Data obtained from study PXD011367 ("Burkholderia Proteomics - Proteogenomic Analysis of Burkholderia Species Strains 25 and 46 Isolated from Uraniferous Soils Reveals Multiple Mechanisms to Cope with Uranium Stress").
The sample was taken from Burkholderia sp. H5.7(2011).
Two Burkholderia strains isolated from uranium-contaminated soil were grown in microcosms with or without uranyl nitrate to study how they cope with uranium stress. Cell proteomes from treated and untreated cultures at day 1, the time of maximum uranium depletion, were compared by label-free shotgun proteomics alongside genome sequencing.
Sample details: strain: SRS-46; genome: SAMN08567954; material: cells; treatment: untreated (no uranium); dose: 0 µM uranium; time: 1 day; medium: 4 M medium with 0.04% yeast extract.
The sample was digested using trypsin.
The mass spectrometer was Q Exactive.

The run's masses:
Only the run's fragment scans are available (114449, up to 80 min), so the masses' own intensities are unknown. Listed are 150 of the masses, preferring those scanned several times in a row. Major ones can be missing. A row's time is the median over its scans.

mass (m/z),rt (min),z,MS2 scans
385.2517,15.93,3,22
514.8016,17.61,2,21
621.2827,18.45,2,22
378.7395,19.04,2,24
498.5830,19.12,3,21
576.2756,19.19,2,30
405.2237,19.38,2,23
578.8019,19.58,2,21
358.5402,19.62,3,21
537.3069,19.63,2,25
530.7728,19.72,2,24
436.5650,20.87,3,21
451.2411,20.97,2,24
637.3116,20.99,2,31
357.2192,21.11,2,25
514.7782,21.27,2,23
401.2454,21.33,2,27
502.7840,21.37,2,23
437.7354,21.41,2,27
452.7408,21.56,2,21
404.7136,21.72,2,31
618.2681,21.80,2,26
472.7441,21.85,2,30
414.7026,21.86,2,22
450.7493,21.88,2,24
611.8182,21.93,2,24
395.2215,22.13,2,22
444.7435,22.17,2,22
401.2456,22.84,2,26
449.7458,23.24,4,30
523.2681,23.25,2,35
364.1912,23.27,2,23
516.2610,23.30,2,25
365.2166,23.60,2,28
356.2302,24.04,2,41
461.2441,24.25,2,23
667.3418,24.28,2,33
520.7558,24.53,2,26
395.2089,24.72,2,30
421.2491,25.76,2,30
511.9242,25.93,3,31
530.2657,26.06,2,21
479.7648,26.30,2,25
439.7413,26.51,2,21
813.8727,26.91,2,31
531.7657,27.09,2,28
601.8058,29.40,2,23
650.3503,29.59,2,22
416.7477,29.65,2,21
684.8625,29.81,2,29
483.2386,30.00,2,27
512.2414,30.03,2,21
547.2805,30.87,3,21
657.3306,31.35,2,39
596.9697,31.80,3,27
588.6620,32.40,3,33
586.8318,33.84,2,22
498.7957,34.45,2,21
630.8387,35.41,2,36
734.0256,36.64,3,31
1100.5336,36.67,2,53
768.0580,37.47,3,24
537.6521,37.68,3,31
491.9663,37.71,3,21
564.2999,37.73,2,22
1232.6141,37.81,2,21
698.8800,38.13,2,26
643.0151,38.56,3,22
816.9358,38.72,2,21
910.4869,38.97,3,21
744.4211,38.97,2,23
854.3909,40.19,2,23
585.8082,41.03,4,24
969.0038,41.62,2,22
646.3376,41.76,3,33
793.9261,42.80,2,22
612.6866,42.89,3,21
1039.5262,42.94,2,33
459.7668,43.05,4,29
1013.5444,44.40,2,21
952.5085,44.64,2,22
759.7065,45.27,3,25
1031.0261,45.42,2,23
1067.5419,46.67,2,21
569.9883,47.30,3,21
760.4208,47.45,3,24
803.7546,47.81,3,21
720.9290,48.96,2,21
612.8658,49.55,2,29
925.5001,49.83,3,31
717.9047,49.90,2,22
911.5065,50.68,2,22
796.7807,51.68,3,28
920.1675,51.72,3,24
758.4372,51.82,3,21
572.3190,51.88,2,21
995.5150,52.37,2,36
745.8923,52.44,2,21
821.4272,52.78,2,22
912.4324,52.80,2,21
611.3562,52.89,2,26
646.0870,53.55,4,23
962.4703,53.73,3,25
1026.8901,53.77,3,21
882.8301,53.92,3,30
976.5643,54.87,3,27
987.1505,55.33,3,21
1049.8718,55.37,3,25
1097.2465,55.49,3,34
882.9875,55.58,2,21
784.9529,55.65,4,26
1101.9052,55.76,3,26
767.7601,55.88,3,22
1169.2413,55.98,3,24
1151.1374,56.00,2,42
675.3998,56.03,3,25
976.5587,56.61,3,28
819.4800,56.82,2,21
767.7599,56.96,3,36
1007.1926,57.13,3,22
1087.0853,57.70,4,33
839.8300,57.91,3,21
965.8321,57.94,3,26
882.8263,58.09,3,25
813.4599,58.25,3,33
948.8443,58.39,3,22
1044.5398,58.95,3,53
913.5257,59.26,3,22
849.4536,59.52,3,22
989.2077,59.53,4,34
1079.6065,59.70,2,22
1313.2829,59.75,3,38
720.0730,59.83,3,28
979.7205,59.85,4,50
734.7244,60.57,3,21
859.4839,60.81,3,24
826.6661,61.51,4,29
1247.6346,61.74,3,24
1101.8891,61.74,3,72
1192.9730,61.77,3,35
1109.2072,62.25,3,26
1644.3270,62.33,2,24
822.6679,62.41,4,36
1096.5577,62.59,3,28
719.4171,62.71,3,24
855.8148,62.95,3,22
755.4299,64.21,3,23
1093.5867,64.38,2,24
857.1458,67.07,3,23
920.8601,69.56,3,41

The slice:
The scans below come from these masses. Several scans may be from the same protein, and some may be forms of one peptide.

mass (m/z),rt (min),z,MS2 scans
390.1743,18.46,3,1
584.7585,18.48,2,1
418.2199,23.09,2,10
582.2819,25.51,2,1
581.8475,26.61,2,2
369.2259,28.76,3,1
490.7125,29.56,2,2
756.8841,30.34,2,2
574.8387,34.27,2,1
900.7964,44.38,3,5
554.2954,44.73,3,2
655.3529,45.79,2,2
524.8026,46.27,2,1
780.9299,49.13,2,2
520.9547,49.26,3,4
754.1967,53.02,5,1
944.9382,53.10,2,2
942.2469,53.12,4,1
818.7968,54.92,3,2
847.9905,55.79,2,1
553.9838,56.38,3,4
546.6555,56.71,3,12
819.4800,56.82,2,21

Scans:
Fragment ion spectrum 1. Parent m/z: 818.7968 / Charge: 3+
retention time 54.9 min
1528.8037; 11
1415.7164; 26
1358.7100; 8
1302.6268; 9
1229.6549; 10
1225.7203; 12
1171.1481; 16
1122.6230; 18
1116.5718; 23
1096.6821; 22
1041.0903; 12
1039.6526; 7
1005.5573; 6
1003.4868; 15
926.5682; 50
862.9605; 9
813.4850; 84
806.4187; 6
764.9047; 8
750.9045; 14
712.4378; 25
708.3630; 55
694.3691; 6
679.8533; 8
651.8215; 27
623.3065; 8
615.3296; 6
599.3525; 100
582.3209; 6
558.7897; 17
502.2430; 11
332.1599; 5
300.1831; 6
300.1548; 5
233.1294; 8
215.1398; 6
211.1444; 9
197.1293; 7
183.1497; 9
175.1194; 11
Top candidate: IPYASERDALLEGLLTIPVVER
Estimated probability: 99%
Protein: Malate synthase G (glcB, A0A108ESP9, Burkholderia ubonensis)
Interpreted peaks:
175.1194  y1
183.1497  a2
197.1293  int. PV
211.1444  b2
215.1398  int. LT
300.1548  int. DAL
300.1831  y5²⁺
332.1599  int. PYA
502.2430  b9²⁺
558.7897  b10²⁺
582.3209  y5-NH3
599.3525  y5
615.3296  b11²⁺
679.8533  b12²⁺
708.3630  b13²⁺
712.4378  y6
764.9047  b14²⁺
813.4850  y7
862.9605  b16-H2O²⁺
926.5682  y8
1003.4868  b9
1039.6526  y9
1041.0903  y19²⁺
1096.6821  y10
1116.5718  b10
1122.6230  y20²⁺
1171.1481  y21²⁺
1225.7203  y11
1229.6549  b11
1358.7100  b12
1415.7164  b13
1528.8037  b14

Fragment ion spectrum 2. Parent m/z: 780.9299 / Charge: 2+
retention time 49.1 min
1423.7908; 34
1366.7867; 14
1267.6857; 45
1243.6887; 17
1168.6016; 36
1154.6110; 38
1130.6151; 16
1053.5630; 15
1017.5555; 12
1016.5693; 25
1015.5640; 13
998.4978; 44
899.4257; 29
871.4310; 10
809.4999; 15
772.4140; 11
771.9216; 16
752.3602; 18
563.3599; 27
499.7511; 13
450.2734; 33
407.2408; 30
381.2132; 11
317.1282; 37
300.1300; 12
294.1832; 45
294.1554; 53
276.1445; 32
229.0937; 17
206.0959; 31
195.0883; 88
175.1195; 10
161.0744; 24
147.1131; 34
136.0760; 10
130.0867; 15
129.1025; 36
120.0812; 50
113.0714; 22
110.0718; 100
Top candidate: HGVITEDFVLGVFK
Estimated probability: 99%
Protein: Malate synthase G (glcB, A0A108ESP9, Burkholderia ubonensis)
Interpreted peaks:
110.0718  immonium H
120.0812  immonium F
129.1025  y1-H2O
130.0867  y1-NH3
147.1131  y1
195.0883  b2
276.1445  b3-H2O
294.1554  b3
294.1832  y2
407.2408  b4
450.2734  y4
499.7511  b9²⁺
563.3599  y5
752.3602  b7
771.9216  precursor-H2O²⁺
772.4140  precursor-NH3²⁺
809.4999  y7
871.4310  a8
899.4257  b8
998.4978  b9
1053.5630  y9
1154.6110  y10
1168.6016  b11
1267.6857  b12
1423.7908  y13

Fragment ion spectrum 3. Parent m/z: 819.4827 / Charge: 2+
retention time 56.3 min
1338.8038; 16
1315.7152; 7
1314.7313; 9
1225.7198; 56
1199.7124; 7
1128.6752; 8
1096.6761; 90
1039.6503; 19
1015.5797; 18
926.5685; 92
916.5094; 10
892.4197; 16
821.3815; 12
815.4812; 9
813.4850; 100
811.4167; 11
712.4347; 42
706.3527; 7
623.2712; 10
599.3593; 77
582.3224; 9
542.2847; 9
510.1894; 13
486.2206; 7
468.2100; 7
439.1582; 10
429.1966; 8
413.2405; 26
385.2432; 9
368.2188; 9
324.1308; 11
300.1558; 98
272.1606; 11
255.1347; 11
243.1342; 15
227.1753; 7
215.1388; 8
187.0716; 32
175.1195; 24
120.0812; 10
Relative to scan 1, the neutral mass is about 816.42 Da lighter. The peaks in common include scan 1's y1, y6, y7, y8, y9, y10 and y11. Shifted by that mass: that scan's b9 to 187.0716 (b2 here), b10 to 300.1558 (b3 here), b11 to 413.2405 (b4 here), b12 to 542.2847 (b5 here).
Top candidate: DALLEGLLTIPVVER
Estimated probability: 99%
Protein: Malate synthase G (glcB, A0A108ESP9, Burkholderia ubonensis)
Interpreted peaks:
175.1195  y1
187.0716  b2
215.1388  int. LT
227.1753  int. LL
243.1342  int. LE
272.1606  a3
300.1558  b3
385.2432  a4
413.2405  b4
542.2847  b5
582.3224  y5-NH3
712.4347  y6
813.4850  y7
926.5685  y8
1039.6503  y9
1096.6761  y10
1225.7198  y11
1338.8038  y12

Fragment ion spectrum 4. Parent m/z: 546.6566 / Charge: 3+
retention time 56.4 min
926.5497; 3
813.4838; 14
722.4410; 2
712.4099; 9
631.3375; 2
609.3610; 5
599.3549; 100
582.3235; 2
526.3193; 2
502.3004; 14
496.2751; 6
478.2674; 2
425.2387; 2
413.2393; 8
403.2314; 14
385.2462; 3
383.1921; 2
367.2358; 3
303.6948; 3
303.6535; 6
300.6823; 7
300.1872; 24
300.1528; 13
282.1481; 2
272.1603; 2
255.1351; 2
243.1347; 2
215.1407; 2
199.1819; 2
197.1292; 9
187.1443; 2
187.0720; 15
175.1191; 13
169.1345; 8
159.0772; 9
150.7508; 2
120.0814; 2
Same neutral mass as scan 3, in a different charge state and at about the same time. The peaks in common include scan 3's b2, b3, b4, y1 and y7.
Top candidate: DALLEGLLTIPVVER
Estimated probability: 99%
Protein: Malate synthase G (glcB, A0A108ESP9, Burkholderia ubonensis)
Interpreted peaks:
159.0772  a2
169.1345  int. PV-CO
175.1191  y1
187.0720  b2
187.1443  int. LT-CO
197.1292  int. PV
215.1407  int. LT
243.1347  int. LE
272.1603  a3
282.1481  b3-H2O
300.1528  b3
385.2462  a4
403.2314  y3
413.2393  b4
425.2387  int. PVVE
502.3004  y4
582.3235  y5-NH3
599.3549  y5
813.4838  y7

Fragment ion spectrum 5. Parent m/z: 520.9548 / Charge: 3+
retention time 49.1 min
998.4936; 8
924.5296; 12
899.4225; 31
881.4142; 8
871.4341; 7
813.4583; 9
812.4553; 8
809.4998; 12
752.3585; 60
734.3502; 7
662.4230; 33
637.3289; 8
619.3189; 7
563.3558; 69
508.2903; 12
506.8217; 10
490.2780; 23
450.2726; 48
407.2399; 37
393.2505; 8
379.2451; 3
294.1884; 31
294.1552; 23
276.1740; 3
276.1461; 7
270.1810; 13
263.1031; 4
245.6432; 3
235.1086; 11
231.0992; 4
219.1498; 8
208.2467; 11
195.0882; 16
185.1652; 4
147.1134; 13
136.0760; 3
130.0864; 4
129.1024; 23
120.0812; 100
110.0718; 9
The same neutral mass as scan 2, at another charge and at about the same time. Recurring here: scan 2's b4, b7, b8, b9, y1, y4, y5 and y7.
Top candidate: HGVITEDFVLGVFK
Estimated probability: 99%
Protein: Malate synthase G (glcB, A0A108ESP9, Burkholderia ubonensis)
Interpreted peaks:
110.0718  immonium H
120.0812  immonium F
129.1024  y1-H2O
130.0864  y1-NH3
147.1134  y1
195.0882  b2
231.0992  int. TE
235.1086  int. DF-CO
245.6432  b5-H2O²⁺
263.1031  int. DF
270.1810  int. GVI
276.1461  b3-H2O
294.1552  b3
379.2451  a4
393.2505  y3
407.2399  b4
450.2726  y4
490.2780  b5-H2O
508.2903  b5
563.3558  y5
619.3189  b6-H2O
637.3289  b6
662.4230  y6
734.3502  b7-H2O
752.3585  b7
809.4998  y7
871.4341  a8
881.4142  b8-H2O
899.4225  b8
924.5296  y8
998.4936  b9

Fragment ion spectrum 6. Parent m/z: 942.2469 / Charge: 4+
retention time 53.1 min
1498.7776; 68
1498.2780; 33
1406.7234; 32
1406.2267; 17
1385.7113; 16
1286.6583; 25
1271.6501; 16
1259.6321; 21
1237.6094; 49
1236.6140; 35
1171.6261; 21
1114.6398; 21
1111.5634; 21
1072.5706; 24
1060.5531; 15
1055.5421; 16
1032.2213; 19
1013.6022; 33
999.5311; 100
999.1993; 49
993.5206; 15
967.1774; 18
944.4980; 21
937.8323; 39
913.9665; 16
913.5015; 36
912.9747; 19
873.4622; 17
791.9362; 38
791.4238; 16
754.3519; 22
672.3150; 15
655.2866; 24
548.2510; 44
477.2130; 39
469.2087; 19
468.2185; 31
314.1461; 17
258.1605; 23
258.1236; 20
Top candidate: AGANTAWVPSPTAATLHALHYHLVDVQAVQQELEK
Estimated probability: 90%
Protein: Malate synthase G (glcB, A0A108ESP9, Burkholderia ubonensis)
Interpreted peaks:
258.1236  int. AW
314.1461  b4
468.2185  b6-H2O
469.2087  b6-NH3
655.2866  b7-NH3
672.3150  b7
754.3519  b8-NH3
873.4622  y7
937.8323  y25³⁺
944.4980  y8
999.1993  y27³⁺
999.5311  y27³⁺ M+1
1032.2213  y28³⁺
1055.5421  y9-NH3
1060.5531  y18²⁺
1072.5706  y9
1171.6261  y10
1271.6501  y22²⁺
1286.6583  y11
1385.7113  y12
1406.2267  y25²⁺
1406.7234  y25²⁺ M+1
1498.2780  y27²⁺
1498.7776  y27²⁺ M+1

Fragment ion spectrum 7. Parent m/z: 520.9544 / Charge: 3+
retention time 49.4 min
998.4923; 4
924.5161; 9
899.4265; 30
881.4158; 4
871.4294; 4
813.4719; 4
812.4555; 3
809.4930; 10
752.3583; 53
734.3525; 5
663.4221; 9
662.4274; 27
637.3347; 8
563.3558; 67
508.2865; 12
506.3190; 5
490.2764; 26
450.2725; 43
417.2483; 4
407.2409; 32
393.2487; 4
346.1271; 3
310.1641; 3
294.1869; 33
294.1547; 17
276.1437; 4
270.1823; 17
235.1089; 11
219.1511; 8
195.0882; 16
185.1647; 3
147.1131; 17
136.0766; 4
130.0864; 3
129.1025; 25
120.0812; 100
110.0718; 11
The same precursor as scan 5 and at about the same time. Recurring here: scan 5's b9, y1, y3, y4, y5, y6, y7 and y8.
Top candidate: HGVITEDFVLGVFK
Estimated probability: 99%
Protein: Malate synthase G (glcB, A0A108ESP9, Burkholderia ubonensis)
Interpreted peaks:
110.0718  immonium H
120.0812  immonium F
129.1025  y1-H2O
130.0864  y1-NH3
147.1131  y1
195.0882  b2
270.1823  int. GVI
276.1437  b3-H2O
294.1547  b3
294.1869  y2
310.1641  b6-H2O²⁺
346.1271  int. TED
393.2487  y3
407.2409  b4
417.2483  int. FVLG
450.2725  y4
490.2764  b5-H2O
508.2865  b5
563.3558  y5
637.3347  b6
662.4274  y6
734.3525  b7-H2O
752.3583  b7
809.4930  y7
871.4294  a8
881.4158  b8-H2O
899.4265  b8
924.5161  y8
998.4923  b9

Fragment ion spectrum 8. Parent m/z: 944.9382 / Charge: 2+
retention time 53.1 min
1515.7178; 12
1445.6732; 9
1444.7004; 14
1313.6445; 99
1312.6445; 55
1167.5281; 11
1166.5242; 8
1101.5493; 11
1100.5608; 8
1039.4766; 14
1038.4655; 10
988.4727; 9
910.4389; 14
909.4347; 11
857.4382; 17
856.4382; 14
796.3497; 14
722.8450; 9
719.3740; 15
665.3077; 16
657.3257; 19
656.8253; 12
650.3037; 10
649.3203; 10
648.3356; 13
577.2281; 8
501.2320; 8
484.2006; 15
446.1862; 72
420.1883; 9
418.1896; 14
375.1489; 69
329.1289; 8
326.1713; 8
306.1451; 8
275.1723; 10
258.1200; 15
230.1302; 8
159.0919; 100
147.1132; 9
Top candidate: GMWAMPDLMHAMLEQK
Estimated probability: 99%
Protein: Malate synthase G (glcB, A0A108ESP9, Burkholderia ubonensis)
Interpreted peaks:
147.1132  y1
159.0919  immonium W
275.1723  y2
326.1713  int. PDL
375.1489  b3
418.1896  a4
446.1862  b4
577.2281  b5
648.3356  y5
656.8253  y11²⁺
665.3077  int. PDLMHA
719.3740  y6
856.4382  y7
1100.5608  y9
1312.6445  y11

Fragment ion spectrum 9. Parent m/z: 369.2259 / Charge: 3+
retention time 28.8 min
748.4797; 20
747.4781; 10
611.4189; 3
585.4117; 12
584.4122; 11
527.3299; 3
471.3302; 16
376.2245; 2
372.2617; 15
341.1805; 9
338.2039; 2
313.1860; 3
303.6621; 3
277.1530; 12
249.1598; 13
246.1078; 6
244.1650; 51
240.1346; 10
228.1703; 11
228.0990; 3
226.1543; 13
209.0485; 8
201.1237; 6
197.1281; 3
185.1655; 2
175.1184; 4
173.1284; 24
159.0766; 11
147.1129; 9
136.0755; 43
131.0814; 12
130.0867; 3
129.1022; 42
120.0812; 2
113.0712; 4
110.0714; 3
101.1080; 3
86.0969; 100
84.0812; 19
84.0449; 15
Top candidate: TGSIYIVKPK
Estimated probability: 99%
Protein: Malate synthase G (glcB, A0A108ESP9, Burkholderia ubonensis)
Interpreted peaks:
84.0812  immonium K-NH3
86.0969  immonium L/I
101.1080  immonium K
129.1022  y1-H2O
130.0867  y1-NH3
131.0814  a2
136.0755  immonium Y
147.1129  y1
159.0766  b2
173.1284  int. SI-CO
201.1237  int. SI
226.1543  y2-H2O
228.0990  b3-H2O
228.1703  int. VK
244.1650  y2
246.1078  b3
249.1598  int. IY-CO
277.1530  int. IY
341.1805  b4-H2O
372.2617  y3
376.2245  int. YIV
471.3302  y4
584.4122  y5
747.4781  y6

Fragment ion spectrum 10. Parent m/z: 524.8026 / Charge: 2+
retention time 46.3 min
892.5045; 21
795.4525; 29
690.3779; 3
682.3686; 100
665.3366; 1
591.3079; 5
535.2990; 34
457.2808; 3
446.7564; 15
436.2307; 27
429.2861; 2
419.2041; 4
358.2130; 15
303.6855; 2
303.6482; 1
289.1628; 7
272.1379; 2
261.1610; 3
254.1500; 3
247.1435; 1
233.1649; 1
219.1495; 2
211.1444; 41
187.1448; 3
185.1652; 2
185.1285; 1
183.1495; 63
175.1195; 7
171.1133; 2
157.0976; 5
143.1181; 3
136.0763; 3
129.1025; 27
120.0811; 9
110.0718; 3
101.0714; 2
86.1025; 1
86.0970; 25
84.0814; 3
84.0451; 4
Top candidate: GVPLFVFGGR
Estimated probability: 99%
Protein: DsbA family oxidoreductase (DPR02_18225, A0AAQ0FE28, Burkholderia cepacia)
Interpreted peaks:
86.0970  immonium L/I
120.0811  immonium F
129.1025  a2
157.0976  b2
175.1195  y1
183.1495  int. PL-CO
211.1444  int. PL
219.1495  int. FV-CO
233.1649  int. LF-CO
247.1435  int. FV
254.1500  b3
261.1610  int. LF
272.1379  y3-NH3
289.1628  y3
358.2130  int. PLF
419.2041  y4-NH3
436.2307  y4
446.7564  y8²⁺
457.2808  int. VPLF
535.2990  y5
665.3366  y6-NH3
682.3686  y6
795.4525  y7
892.5045  y8

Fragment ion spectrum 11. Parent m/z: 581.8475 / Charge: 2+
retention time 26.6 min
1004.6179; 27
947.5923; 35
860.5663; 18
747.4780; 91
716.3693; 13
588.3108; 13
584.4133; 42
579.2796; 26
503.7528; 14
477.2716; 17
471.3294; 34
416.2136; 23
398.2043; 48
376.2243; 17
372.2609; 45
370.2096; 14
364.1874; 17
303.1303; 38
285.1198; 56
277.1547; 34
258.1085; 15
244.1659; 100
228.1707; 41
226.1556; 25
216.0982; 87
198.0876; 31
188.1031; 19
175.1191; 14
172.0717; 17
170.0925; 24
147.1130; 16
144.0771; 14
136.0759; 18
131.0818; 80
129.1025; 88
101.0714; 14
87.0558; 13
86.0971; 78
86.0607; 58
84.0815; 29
Against scan 9, this peptide measures about 57.02 Da heavier. Shared peaks include that scan's y1, y2, y3, y4, y5 and y6. Shifted by that mass: scan 9's b2 to 216.0982, b3 to 303.1303.
Top candidate: [Carbamidomethyl]-TGSIYIVKPK
Estimated probability: 90%
Protein: Malate synthase G (glcB, A0A108ESP9, Burkholderia ubonensis)
Interpreted peaks:
84.0815  immonium K-NH3
86.0971  immonium L/I
129.1025  y1-H2O
131.0818  a1
136.0759  immonium Y
147.1130  y1
188.1031  a2
198.0876  b2-H2O
216.0982  b2
226.1556  y2-H2O
228.1707  int. VK
244.1659  y2
277.1547  int. IY
285.1198  b3-H2O
303.1303  b3
364.1874  int. SIY
372.2609  y3
376.2243  int. YIV
398.2043  b4-H2O
416.2136  b4
471.3294  y4
477.2716  int. SIYI
579.2796  b5
584.4133  y5
747.4780  y6
860.5663  y7
947.5923  y8
1004.6179  y9

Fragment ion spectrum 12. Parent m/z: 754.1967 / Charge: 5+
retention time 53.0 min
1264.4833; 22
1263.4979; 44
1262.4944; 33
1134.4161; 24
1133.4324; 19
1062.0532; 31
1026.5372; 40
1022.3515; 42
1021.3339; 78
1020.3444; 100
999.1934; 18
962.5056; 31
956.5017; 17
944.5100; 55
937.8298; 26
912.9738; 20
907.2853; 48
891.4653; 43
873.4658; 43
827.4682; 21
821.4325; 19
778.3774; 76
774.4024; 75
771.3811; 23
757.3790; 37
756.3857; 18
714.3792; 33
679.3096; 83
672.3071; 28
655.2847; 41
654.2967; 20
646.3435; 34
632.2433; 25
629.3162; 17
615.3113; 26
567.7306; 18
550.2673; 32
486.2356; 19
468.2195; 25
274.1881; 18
Top candidate: AGANTAWVPSPTAATLHALHYHLVDVQAVQQELEK as its M+1 isotope
Estimated probability: 60%
Other possibilities: another sequence or form (40%)
Protein: Malate synthase G (glcB, A0A108ESP9, Burkholderia ubonensis), if the peptide is right
Interpreted peaks:
468.2195  b6-H2O
486.2356  b6
629.3162  y5-NH3
646.3435  y5
654.2967  b7-H2O
655.2847  b7-NH3
672.3071  b7
756.3857  y6-H2O
757.3790  y6-NH3
771.3811  b8
774.4024  y6
873.4658  y7
891.4653  y15-NH3²⁺
937.8298  y25³⁺
944.5100  y8
999.1934  y27³⁺

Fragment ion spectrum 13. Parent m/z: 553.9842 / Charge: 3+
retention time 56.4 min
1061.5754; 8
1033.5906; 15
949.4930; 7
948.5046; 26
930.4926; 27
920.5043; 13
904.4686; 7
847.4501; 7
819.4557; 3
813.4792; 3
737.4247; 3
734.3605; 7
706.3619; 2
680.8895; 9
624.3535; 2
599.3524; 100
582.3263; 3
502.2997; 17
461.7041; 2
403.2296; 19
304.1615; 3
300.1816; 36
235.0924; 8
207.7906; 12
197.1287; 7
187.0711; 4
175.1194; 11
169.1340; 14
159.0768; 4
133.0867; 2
Against scan 3, the neutral mass is about 21.98 Da heavier. Shared peaks include scan 3's b2, y1 and y7.
Top candidate: DALLEGLLTIPVVER and a sodium ion in place of a proton (+21.982 Da), position not fixed by the fragments
Estimated probability: 90%
Protein: Malate synthase G (glcB, A0A108ESP9, Burkholderia ubonensis)
Interpreted peaks:
159.0768  a2
169.1340  int. PV-CO
175.1194  y1
187.0711  b2
197.1287  int. PV
300.1816  y5²⁺
304.1615  y2
403.2296  y3
502.2997  y4
582.3263  y5-NH3
599.3524  y5
624.3535  y11²⁺
680.8895  y12²⁺
734.3605  b7
737.4247  y13²⁺
813.4792  y7
819.4557  a8
847.4501  b8
920.5043  a9
930.4926  b9-H2O
948.5046  b9
1033.5906  a10
1061.5754  b10

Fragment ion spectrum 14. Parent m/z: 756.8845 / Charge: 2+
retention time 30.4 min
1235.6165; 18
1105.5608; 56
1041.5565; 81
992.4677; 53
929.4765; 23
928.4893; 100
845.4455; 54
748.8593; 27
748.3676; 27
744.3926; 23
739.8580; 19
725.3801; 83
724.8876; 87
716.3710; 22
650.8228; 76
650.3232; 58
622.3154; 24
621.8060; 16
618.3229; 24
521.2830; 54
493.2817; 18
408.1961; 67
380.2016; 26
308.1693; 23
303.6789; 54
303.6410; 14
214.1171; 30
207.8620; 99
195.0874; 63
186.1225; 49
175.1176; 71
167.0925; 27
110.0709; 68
Top candidate: NVGHLM[Oxidation]TNGAVLDR
Estimated probability: 99%
Protein: Malate synthase G (glcB, A0A108ESP9, Burkholderia ubonensis)
Interpreted peaks:
110.0709  immonium H
167.0925  int. GH-CO
175.1176  y1
186.1225  a2
195.0874  int. GH
214.1171  b2
308.1693  int. GHL
380.2016  a4
408.1961  b4
493.2817  a5
521.2830  b5
618.3229  y12-CH4SO²⁺
621.8060  y11²⁺
650.3232  y12²⁺
650.8228  y12²⁺ M+1
744.3926  y7
748.3676  precursor-NH3²⁺
845.4455  y8
992.4677  y9
1041.5565  y10-CH4SO
1105.5608  y10

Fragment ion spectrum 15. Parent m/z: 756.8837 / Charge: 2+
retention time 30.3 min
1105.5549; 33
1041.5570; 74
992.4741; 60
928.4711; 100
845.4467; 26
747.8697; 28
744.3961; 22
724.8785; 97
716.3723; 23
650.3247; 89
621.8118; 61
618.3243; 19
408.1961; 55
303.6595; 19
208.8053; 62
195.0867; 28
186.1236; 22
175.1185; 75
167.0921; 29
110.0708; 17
Same precursor as scan 14 and at about the same time. Shared peaks include scan 14's b4, y1, y7, y8, y9, y10, y11²⁺ and y12²⁺.
Top candidate: NVGHLM[Oxidation]TNGAVLDR
Estimated probability: 99%
Protein: Malate synthase G (glcB, A0A108ESP9, Burkholderia ubonensis)
Interpreted peaks:
110.0708  immonium H
167.0921  int. GH-CO
175.1185  y1
186.1236  a2
195.0867  int. GH
408.1961  b4
618.3243  y12-CH4SO²⁺
621.8118  y11²⁺
650.3247  y12²⁺
724.8785  precursor-CH4SO²⁺
744.3961  y7
747.8697  precursor-H2O²⁺
845.4467  y8
992.4741  y9
1041.5570  y10-CH4SO
1105.5549  y10

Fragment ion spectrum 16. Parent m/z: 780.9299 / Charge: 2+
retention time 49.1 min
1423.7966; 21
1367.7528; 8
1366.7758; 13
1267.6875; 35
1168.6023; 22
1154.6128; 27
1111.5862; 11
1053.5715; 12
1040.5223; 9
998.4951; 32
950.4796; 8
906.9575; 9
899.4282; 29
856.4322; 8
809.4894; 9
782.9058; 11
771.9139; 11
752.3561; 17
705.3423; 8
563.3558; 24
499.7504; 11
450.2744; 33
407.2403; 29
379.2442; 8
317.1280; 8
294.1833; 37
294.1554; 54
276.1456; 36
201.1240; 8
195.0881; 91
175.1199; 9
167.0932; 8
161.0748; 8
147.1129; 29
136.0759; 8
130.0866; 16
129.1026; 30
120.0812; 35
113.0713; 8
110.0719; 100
The same precursor as scan 2 and at about the same time. Recurring here: scan 2's y1, y2, y4, y5, y7, y9, y10 and y13.
Top candidate: HGVITEDFVLGVFK
Estimated probability: 99%
Protein: Malate synthase G (glcB, A0A108ESP9, Burkholderia ubonensis)
Interpreted peaks:
110.0719  immonium H
120.0812  immonium F
129.1026  y1-H2O
130.0866  y1-NH3
147.1129  y1
167.0932  a2
195.0881  b2
276.1456  b3-H2O
294.1554  b3
294.1833  y2
379.2442  a4
407.2403  b4
450.2744  y4
499.7504  b9²⁺
563.3558  y5
752.3561  b7
771.9139  precursor-H2O²⁺
809.4894  y7
899.4282  b8
998.4951  b9
1053.5715  y9
1111.5862  b10
1154.6128  y10
1168.6023  b11
1267.6875  b12
1366.7758  y12
1423.7966  y13

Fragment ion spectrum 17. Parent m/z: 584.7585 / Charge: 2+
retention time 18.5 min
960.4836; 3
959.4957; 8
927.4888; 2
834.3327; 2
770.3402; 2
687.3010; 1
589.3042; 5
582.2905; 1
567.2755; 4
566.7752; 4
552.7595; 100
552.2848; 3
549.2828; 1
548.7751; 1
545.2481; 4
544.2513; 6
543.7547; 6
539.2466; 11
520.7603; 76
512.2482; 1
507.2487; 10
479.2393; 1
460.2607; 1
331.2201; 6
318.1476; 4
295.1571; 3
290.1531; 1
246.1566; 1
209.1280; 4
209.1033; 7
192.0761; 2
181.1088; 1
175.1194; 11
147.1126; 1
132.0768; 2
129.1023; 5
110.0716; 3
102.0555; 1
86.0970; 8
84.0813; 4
Top candidate: M[Oxidation]GIM[Oxidation]DEERR
Estimated probability: 90%
Protein: Malate synthase G (glcB, A0A108ESP9, Burkholderia ubonensis)
Interpreted peaks:
86.0970  immonium L/I
102.0555  immonium E
175.1194  y1
290.1531  a3
295.1571  y4²⁺
318.1476  b3
331.2201  y2
460.2607  y3
552.7595  precursor-CH4SO²⁺
589.3042  y4
687.3010  y5-NH3
834.3327  y6-NH3

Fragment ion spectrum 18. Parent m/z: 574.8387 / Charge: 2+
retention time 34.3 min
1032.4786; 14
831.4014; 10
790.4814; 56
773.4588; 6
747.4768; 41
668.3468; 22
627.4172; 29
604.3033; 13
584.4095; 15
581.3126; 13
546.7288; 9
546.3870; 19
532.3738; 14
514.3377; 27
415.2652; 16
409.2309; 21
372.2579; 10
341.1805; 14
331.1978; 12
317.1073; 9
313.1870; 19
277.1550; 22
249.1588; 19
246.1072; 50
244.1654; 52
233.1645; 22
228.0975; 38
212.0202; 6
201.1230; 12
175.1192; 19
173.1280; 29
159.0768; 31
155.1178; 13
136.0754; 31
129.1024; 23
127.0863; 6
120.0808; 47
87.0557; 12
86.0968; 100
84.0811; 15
Relative to scan 9, the neutral mass is about 43.01 Da heavier. Shared peaks include that scan's b2, b3 and y2. Moved by the same mass: that scan's y3 to 415.2652, y4 to 514.3377, y5 to 627.4172, y6 to 790.4814.
Top candidate: TGSIYIVK[Carbamyl]PK
Estimated probability: 90%
Protein: Malate synthase G (glcB, A0A108ESP9, Burkholderia ubonensis)
Interpreted peaks:
84.0811  immonium K-NH3
86.0968  immonium L/I
129.1024  y1-H2O
136.0754  immonium Y
159.0768  b2
173.1280  int. SI-CO
201.1230  int. SI
228.0975  b3-H2O
244.1654  y2
246.1072  b3
249.1588  int. IY-CO
277.1550  int. IY
341.1805  b4-H2O
415.2652  y3
514.3377  y4
627.4172  y5
773.4588  y6-NH3
790.4814  y6

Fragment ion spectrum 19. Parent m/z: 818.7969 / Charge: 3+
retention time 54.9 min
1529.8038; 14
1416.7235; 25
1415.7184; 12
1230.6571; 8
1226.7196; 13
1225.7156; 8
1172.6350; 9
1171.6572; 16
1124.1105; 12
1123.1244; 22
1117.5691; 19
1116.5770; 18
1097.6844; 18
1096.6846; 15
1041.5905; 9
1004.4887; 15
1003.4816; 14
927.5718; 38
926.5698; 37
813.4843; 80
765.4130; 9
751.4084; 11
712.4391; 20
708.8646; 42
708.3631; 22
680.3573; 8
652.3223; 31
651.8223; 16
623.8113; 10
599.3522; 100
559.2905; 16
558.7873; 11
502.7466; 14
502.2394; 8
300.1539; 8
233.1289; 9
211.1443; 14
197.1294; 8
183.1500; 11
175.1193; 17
Same precursor as scan 1 and at about the same time. The peaks in common include scan 1's b13²⁺, y1, y5, y6, y7, y8, y10 and y11.
Top candidate: IPYASERDALLEGLLTIPVVER
Estimated probability: 99%
Protein: Malate synthase G (glcB, A0A108ESP9, Burkholderia ubonensis)
Interpreted peaks:
175.1193  y1
183.1500  a2
197.1294  int. PV
211.1443  b2
300.1539  int. DAL
558.7873  b10²⁺
599.3522  y5
708.3631  b13²⁺
712.4391  y6
813.4843  y7
926.5698  y8
927.5718  y8 M+1
1003.4816  b9
1004.4887  b9 M+1
1096.6846  y10
1097.6844  y10 M+1
1116.5770  b10
1225.7156  y11
1415.7184  b13

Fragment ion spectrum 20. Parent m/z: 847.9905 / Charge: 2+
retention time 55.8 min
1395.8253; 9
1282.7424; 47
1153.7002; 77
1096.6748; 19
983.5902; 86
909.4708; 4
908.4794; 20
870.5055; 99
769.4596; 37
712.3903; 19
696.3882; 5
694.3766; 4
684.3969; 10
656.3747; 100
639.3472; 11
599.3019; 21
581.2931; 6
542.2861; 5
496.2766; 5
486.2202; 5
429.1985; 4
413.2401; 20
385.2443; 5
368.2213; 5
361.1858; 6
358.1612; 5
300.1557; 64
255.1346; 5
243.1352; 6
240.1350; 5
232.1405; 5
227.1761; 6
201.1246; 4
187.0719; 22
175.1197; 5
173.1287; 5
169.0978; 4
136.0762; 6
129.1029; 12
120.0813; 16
Compared with scan 3, the neutral mass is about 57.02 Da heavier. Recurring here: scan 3's b2, b3, b4, b5 and y1. Shifted by that mass: that scan's y6 to 769.4596, y7 to 870.5055, y8 to 983.5902, y9 to 1096.6748, y10 to 1153.7002.
Top candidate: DALLEGLLTIPVVE[Carbamidomethyl]R
Estimated probability: 70%
Other possibilities: another sequence or form (30%)
Protein: Malate synthase G (glcB, A0A108ESP9, Burkholderia ubonensis), if the peptide is right
Interpreted peaks:
175.1197  y1
187.0719  b2
227.1761  int. LL
243.1352  int. LE
300.1557  b3
361.1858  y2
385.2443  a4
413.2401  b4
542.2861  b5
581.2931  b6-H2O
599.3019  b6
639.3472  y5-NH3
656.3747  y5
684.3969  a7
694.3766  b7-H2O
712.3903  b7
769.4596  y6
870.5055  y7
983.5902  y8
1096.6748  y9
1153.7002  y10
1282.7424  y11
1395.8253  y12

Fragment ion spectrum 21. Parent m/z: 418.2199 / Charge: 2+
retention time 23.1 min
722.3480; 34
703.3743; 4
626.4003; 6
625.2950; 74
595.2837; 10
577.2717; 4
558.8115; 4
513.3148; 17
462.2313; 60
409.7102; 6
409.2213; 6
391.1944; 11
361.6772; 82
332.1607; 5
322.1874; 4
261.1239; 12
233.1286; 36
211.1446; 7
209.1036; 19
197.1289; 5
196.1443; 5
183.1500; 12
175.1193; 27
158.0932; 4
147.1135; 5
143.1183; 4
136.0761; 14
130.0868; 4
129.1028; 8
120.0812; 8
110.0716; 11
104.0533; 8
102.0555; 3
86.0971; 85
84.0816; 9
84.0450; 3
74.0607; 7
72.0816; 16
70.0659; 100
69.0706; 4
Relative to scan 1, this peptide measures about 1618.94 Da lighter. Recurring here: that scan's b2 and y1. Moved by the same mass, divided by the ion's charge: scan 1's y21²⁺ to 361.6772 (y6²⁺ here).
Top candidate: IPYASER
Estimated probability: 99%
Protein: Malate synthase G (glcB, A0A108ESP9, Burkholderia ubonensis)
Interpreted peaks:
70.0659  immonium P
84.0450  immonium E-H2O
86.0971  immonium L/I
102.0555  immonium E
136.0761  immonium Y
158.0932  y1-NH3
175.1193  y1
183.1500  a2
211.1446  b2
233.1286  int. PY-CO
261.1239  int. PY
332.1607  int. PYA
361.6772  y6²⁺
391.1944  y3
409.7102  precursor-NH3²⁺
462.2313  y4
625.2950  y5
722.3480  y6

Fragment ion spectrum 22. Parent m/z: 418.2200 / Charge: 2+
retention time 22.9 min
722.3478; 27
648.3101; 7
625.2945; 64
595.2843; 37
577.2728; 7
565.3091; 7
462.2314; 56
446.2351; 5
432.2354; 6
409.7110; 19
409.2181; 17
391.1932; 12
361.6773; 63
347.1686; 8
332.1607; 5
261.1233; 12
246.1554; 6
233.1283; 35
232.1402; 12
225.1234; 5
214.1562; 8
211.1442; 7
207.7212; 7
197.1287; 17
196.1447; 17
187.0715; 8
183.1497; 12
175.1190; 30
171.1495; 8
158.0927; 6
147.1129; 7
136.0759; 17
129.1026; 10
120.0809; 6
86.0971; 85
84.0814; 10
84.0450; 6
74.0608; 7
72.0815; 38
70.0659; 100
The same precursor as scan 21 and at about the same time. Shared peaks include scan 21's b2, y1, y3, y4, y5, y6 and y6²⁺.
Top candidate: IPYASER
Estimated probability: 99%
Protein: Malate synthase G (glcB, A0A108ESP9, Burkholderia ubonensis)
Interpreted peaks:
70.0659  immonium P
84.0450  immonium E-H2O
86.0971  immonium L/I
136.0759  immonium Y
158.0927  y1-NH3
175.1190  y1
183.1497  a2
211.1442  b2
233.1283  int. PY-CO
261.1233  int. PY
332.1607  int. PYA
361.6773  y6²⁺
391.1932  y3
409.2181  precursor-H2O²⁺
462.2314  y4
625.2945  y5
722.3478  y6

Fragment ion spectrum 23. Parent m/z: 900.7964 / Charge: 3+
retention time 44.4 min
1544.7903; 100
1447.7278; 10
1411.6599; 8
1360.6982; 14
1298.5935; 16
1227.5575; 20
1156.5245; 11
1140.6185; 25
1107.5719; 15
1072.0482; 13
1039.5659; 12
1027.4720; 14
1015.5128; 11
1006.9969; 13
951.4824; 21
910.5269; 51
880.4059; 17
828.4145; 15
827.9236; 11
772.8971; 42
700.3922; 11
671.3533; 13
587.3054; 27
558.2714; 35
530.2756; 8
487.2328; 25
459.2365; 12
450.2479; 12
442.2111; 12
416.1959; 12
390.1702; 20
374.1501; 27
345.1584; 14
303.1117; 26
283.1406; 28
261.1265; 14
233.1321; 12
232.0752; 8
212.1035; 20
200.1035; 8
Top candidate: AAC[Carbamidomethyl]ALALQGTAQPSGYTEPLLHQFR
Estimated probability: 99%
Protein: Malate synthase G (glcB, A0A108ESP9, Burkholderia ubonensis)
Interpreted peaks:
200.1035  int. AQ
232.0752  int. AC[Carbamidomethyl]
303.1117  b3
345.1584  int. C[Carbamidomethyl]AL
374.1501  b4
416.1959  int. AC[Carbamidomethyl]AL
450.2479  y3
459.2365  a5
487.2328  b5
530.2756  a6
558.2714  b6
587.3054  y4
671.3533  b7
700.3922  y5
772.8971  y13²⁺
827.9236  y14-H2O²⁺
828.4145  y14-NH3²⁺
910.5269  y7
951.4824  y17²⁺
1006.9969  y18-NH3²⁺
1015.5128  y18²⁺
1039.5659  y8
1072.0482  y19²⁺
1107.5719  y20²⁺
1140.6185  y9
1360.6982  y11
1447.7278  y12
1544.7903  y13

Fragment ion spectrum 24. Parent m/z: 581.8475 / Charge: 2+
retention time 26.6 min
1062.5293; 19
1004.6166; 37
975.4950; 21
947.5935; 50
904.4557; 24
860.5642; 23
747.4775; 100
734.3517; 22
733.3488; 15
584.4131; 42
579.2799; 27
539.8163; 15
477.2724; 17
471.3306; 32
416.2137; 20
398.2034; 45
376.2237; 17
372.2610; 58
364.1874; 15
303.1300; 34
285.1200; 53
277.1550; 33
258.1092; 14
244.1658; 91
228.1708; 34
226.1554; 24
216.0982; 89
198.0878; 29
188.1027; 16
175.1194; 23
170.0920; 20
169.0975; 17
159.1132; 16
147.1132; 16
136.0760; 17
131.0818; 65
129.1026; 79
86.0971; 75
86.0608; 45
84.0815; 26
The same precursor as scan 11 and at about the same time. Shared peaks include scan 11's y2, y3, y4, y5, y6, y7, y8 and y9.
Top candidate: [Carbamidomethyl]-TGSIYIVKPK
Estimated probability: 85%
Other possibilities: another sequence or form (15%)
Protein: Malate synthase G (glcB, A0A108ESP9, Burkholderia ubonensis)
Interpreted peaks:
84.0815  immonium K-NH3
86.0971  immonium L/I
129.1026  y1-H2O
131.0818  a1
136.0760  immonium Y
147.1132  y1
188.1027  a2
198.0878  b2-H2O
216.0982  b2
226.1554  y2-H2O
228.1708  int. VK
244.1658  y2
277.1550  int. IY
285.1200  b3-H2O
303.1300  b3
364.1874  int. SIY
372.2610  y3
376.2237  int. YIV
398.2034  b4-H2O
416.2137  b4
471.3306  y4
477.2724  int. SIYI
579.2799  b5
584.4131  y5
747.4775  y6
860.5642  y7
947.5935  y8
1004.6166  y9

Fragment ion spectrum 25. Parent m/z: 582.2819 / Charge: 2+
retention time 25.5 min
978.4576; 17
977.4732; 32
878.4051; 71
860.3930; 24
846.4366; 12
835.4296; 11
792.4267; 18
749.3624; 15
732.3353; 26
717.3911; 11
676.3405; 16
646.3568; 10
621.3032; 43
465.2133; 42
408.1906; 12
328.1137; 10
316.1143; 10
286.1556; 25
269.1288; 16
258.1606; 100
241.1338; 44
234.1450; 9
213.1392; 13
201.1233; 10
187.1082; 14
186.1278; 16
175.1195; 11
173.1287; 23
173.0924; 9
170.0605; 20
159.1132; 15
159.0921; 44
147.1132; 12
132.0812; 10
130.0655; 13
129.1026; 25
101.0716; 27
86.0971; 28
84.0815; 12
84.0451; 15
Top candidate: WVEQGVGC[Propionamide]SK
Estimated probability: 90%
Protein: Malate synthase G (glcB, A0A108ESP9, Burkholderia ubonensis)
Interpreted peaks:
84.0451  immonium E-H2O
84.0815  immonium K-NH3
101.0716  immonium Q
129.1026  y1-H2O
147.1132  y1
159.0921  immonium W
234.1450  y2
258.1606  a2
286.1556  b2
408.1906  y3
465.2133  y4
621.3032  y6
732.3353  y7-NH3
749.3624  y7
860.3930  y8-H2O
878.4051  y8
977.4732  y9

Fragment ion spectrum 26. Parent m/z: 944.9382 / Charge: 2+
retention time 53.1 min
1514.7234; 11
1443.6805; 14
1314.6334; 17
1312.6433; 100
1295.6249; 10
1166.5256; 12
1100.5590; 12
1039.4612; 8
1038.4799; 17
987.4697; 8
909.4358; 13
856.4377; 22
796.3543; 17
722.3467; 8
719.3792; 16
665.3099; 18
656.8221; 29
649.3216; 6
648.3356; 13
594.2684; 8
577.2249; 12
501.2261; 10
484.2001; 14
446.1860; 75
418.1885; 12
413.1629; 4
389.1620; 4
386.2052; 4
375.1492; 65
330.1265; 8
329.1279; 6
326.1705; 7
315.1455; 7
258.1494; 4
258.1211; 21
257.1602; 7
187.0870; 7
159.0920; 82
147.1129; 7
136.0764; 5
Same precursor as scan 8 and at about the same time. Shared peaks include scan 8's b5, y1, y5, y6, y7, y9, y11 and y11²⁺.
Top candidate: GMWAMPDLMHAMLEQK
Estimated probability: 99%
Protein: Malate synthase G (glcB, A0A108ESP9, Burkholderia ubonensis)
Interpreted peaks:
147.1129  y1
159.0920  immonium W
257.1602  y2-H2O
258.1494  y2-NH3
326.1705  int. PDL
375.1492  b3
386.2052  y3-H2O
389.1620  int. MWA
418.1885  a4
446.1860  b4
577.2249  b5
594.2684  int. PDLMH
648.3356  y5
656.8221  y11²⁺
665.3099  int. PDLMHA
719.3792  y6
722.3467  y12²⁺
856.4377  y7
987.4697  y8
1100.5590  y9
1295.6249  y11-NH3
1312.6433  y11
1443.6805  y12
1514.7234  y13

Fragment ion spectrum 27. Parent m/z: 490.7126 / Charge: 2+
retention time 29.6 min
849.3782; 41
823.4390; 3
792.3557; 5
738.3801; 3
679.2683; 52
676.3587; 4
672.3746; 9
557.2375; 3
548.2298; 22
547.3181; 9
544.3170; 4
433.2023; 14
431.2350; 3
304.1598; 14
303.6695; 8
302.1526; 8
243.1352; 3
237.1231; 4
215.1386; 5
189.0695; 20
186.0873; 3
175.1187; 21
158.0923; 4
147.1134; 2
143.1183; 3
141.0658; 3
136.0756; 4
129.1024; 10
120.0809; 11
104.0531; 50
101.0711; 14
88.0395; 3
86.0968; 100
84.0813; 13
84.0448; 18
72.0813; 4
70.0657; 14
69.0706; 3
Top candidate: MGIMDEER
Estimated probability: 99%
Protein: Malate synthase G (glcB, A0A108ESP9, Burkholderia ubonensis)
Interpreted peaks:
84.0448  immonium E-H2O
86.0968  immonium L/I
88.0395  immonium D
104.0531  immonium M
158.0923  y1-NH3
175.1187  y1
189.0695  b2
302.1526  b3
304.1598  y2
679.2683  y5
792.3557  y6
849.3782  y7

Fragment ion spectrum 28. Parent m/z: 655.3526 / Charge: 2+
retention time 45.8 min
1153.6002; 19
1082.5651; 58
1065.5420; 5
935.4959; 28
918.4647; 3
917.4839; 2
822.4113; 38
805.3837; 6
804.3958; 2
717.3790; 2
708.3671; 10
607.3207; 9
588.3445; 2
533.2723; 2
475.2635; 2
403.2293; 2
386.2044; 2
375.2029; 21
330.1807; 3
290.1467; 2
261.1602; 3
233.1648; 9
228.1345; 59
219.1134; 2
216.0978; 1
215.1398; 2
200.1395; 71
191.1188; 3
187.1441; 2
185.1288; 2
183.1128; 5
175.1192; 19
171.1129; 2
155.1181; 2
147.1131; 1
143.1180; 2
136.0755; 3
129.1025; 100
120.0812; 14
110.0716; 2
Top candidate: [Carbamidomethyl]-VAFINTGFLDR
Estimated probability: 85%
Other possibilities: another sequence or form (15%)
Protein: Malate synthase G (glcB, A0A108ESP9, Burkholderia ubonensis)
Interpreted peaks:
120.0812  immonium F
129.1025  a1
175.1192  y1
191.1188  int. AF-CO
200.1395  a2
216.0978  int. NT
219.1134  int. AF
228.1345  b2
233.1648  int. FI-CO
261.1602  int. FI
290.1467  y2
375.2029  b3
386.2044  y3-NH3
403.2293  y3
533.2723  y4-NH3
607.3207  y5
708.3671  y6
804.3958  y7-H2O
805.3837  y7-NH3
822.4113  y7
917.4839  y8-H2O
918.4647  y8-NH3
935.4959  y8
1065.5420  y9-NH3
1082.5651  y9
1153.6002  y10

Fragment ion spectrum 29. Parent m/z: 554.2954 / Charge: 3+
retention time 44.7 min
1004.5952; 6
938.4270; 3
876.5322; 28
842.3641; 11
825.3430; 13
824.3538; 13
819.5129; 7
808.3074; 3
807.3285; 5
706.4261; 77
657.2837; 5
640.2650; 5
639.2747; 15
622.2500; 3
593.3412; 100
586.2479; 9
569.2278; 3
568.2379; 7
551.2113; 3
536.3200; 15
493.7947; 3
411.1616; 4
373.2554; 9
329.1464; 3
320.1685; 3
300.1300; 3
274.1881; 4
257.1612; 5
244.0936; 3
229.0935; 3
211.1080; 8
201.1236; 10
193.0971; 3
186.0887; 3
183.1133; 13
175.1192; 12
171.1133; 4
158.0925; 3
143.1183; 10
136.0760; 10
Top candidate: EVENNAQGILGYVVR
Estimated probability: 99%
Protein: Malate synthase G (glcB, A0A108ESP9, Burkholderia ubonensis)
Interpreted peaks:
136.0760  immonium Y
143.1183  int. GI-CO
158.0925  y1-NH3
171.1133  int. GI
175.1192  y1
186.0887  int. NA
201.1236  a2
211.1080  b2-H2O
229.0935  int. NN
244.0936  int. EN
257.1612  y2-NH3
274.1881  y2
300.1300  int. NNA
373.2554  y3
536.3200  y4
568.2379  b5-H2O
586.2479  b5
593.3412  y5
639.2747  b6-H2O
640.2650  b6-NH3
657.2837  b6
706.4261  y6
819.5129  y7
824.3538  b8-H2O
825.3430  b8-NH3
842.3641  b8
876.5322  y8
938.4270  b9-NH3
1004.5952  y9

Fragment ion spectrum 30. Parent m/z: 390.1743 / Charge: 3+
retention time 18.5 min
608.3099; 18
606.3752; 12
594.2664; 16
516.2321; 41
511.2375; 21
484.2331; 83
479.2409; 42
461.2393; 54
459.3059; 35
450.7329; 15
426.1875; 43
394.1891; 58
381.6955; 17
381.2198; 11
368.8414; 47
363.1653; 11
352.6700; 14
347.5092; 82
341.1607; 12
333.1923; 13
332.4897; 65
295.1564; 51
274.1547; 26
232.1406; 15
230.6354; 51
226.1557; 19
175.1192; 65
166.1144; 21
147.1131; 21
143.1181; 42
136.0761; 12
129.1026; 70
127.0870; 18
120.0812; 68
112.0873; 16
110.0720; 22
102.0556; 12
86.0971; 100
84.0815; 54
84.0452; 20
Top candidate: M[Oxidation]GIM[Oxidation]DEERR
Estimated probability: 99%
Protein: Malate synthase G (glcB, A0A108ESP9, Burkholderia ubonensis)
Interpreted peaks:
84.0452  immonium E-H2O
86.0971  immonium L/I
102.0556  immonium E
112.0873  immonium R-NH3
166.1144  y2²⁺
175.1192  y1
230.6354  y3²⁺
295.1564  y4²⁺
341.1607  y8³⁺
352.6700  y5²⁺
368.8414  precursor-CH4SO³⁺
394.1891  y6-CH4SO²⁺
426.1875  y6²⁺
479.2409  y8-CH4SO²⁺
511.2375  y8²⁺

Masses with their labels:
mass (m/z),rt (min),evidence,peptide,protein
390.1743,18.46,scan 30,M[Oxidation]GIM[Oxidation]DEERR,glcB
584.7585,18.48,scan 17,M[Oxidation]GIM[Oxidation]DEERR,glcB
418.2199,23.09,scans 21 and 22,IPYASER,glcB
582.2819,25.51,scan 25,WVEQGVGC[Propionamide]SK,glcB
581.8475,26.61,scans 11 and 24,[Carbamidomethyl]-TGSIYIVKPK,glcB
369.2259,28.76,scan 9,TGSIYIVKPK,glcB
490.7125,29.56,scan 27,MGIMDEER,glcB
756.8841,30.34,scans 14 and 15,NVGHLM[Oxidation]TNGAVLDR,glcB
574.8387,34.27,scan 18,TGSIYIVK[Carbamyl]PK,glcB
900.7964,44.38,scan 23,AAC[Carbamidomethyl]ALALQGTAQPSGYTEPLLHQFR,glcB
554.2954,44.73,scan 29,EVENNAQGILGYVVR,glcB
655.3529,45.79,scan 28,[Carbamidomethyl]-VAFINTGFLDR,glcB
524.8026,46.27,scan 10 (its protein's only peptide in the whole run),GVPLFVFGGR,DsbA family oxidoreductase (A0AAQ0FE28) (rests on one peptide)
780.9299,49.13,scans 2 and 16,HGVITEDFVLGVFK,glcB
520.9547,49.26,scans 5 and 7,HGVITEDFVLGVFK,glcB
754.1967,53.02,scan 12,AGANTAWVPSPTAATLHALHYHLVDVQAVQQELEK as its M+1 isotope (uncertain),"glcB, if the peptide is right"
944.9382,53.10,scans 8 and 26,GMWAMPDLMHAMLEQK,glcB
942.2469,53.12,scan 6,AGANTAWVPSPTAATLHALHYHLVDVQAVQQELEK,glcB
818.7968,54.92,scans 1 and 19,IPYASERDALLEGLLTIPVVER,glcB
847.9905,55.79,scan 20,DALLEGLLTIPVVE[Carbamidomethyl]R (uncertain),"glcB, if the peptide is right"
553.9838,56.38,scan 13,"DALLEGLLTIPVVER plus a sodium ion in place of a proton (+21.982 Da), site not determined",glcB
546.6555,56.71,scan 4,DALLEGLLTIPVVER,glcB
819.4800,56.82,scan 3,DALLEGLLTIPVVER,glcB

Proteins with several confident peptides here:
- Scans 1, 2, 3, 4, 5, 6, 7, 8, 9, 11, 13, 14, 15, 16, 17, 18, 19, 21, 22, 23, 24, 25, 26, 27, 28, 29 and 30: 14 peptides of Malate synthase G (glcB, A0A108ESP9, Burkholderia ubonensis). These scans cover residues 337-350, 381-390, 420-428, 444-454, 505-520, 526-582, 593-617, 646-659 and 690-714 of its 724 residues. Scans 12 and 20 may belong here too.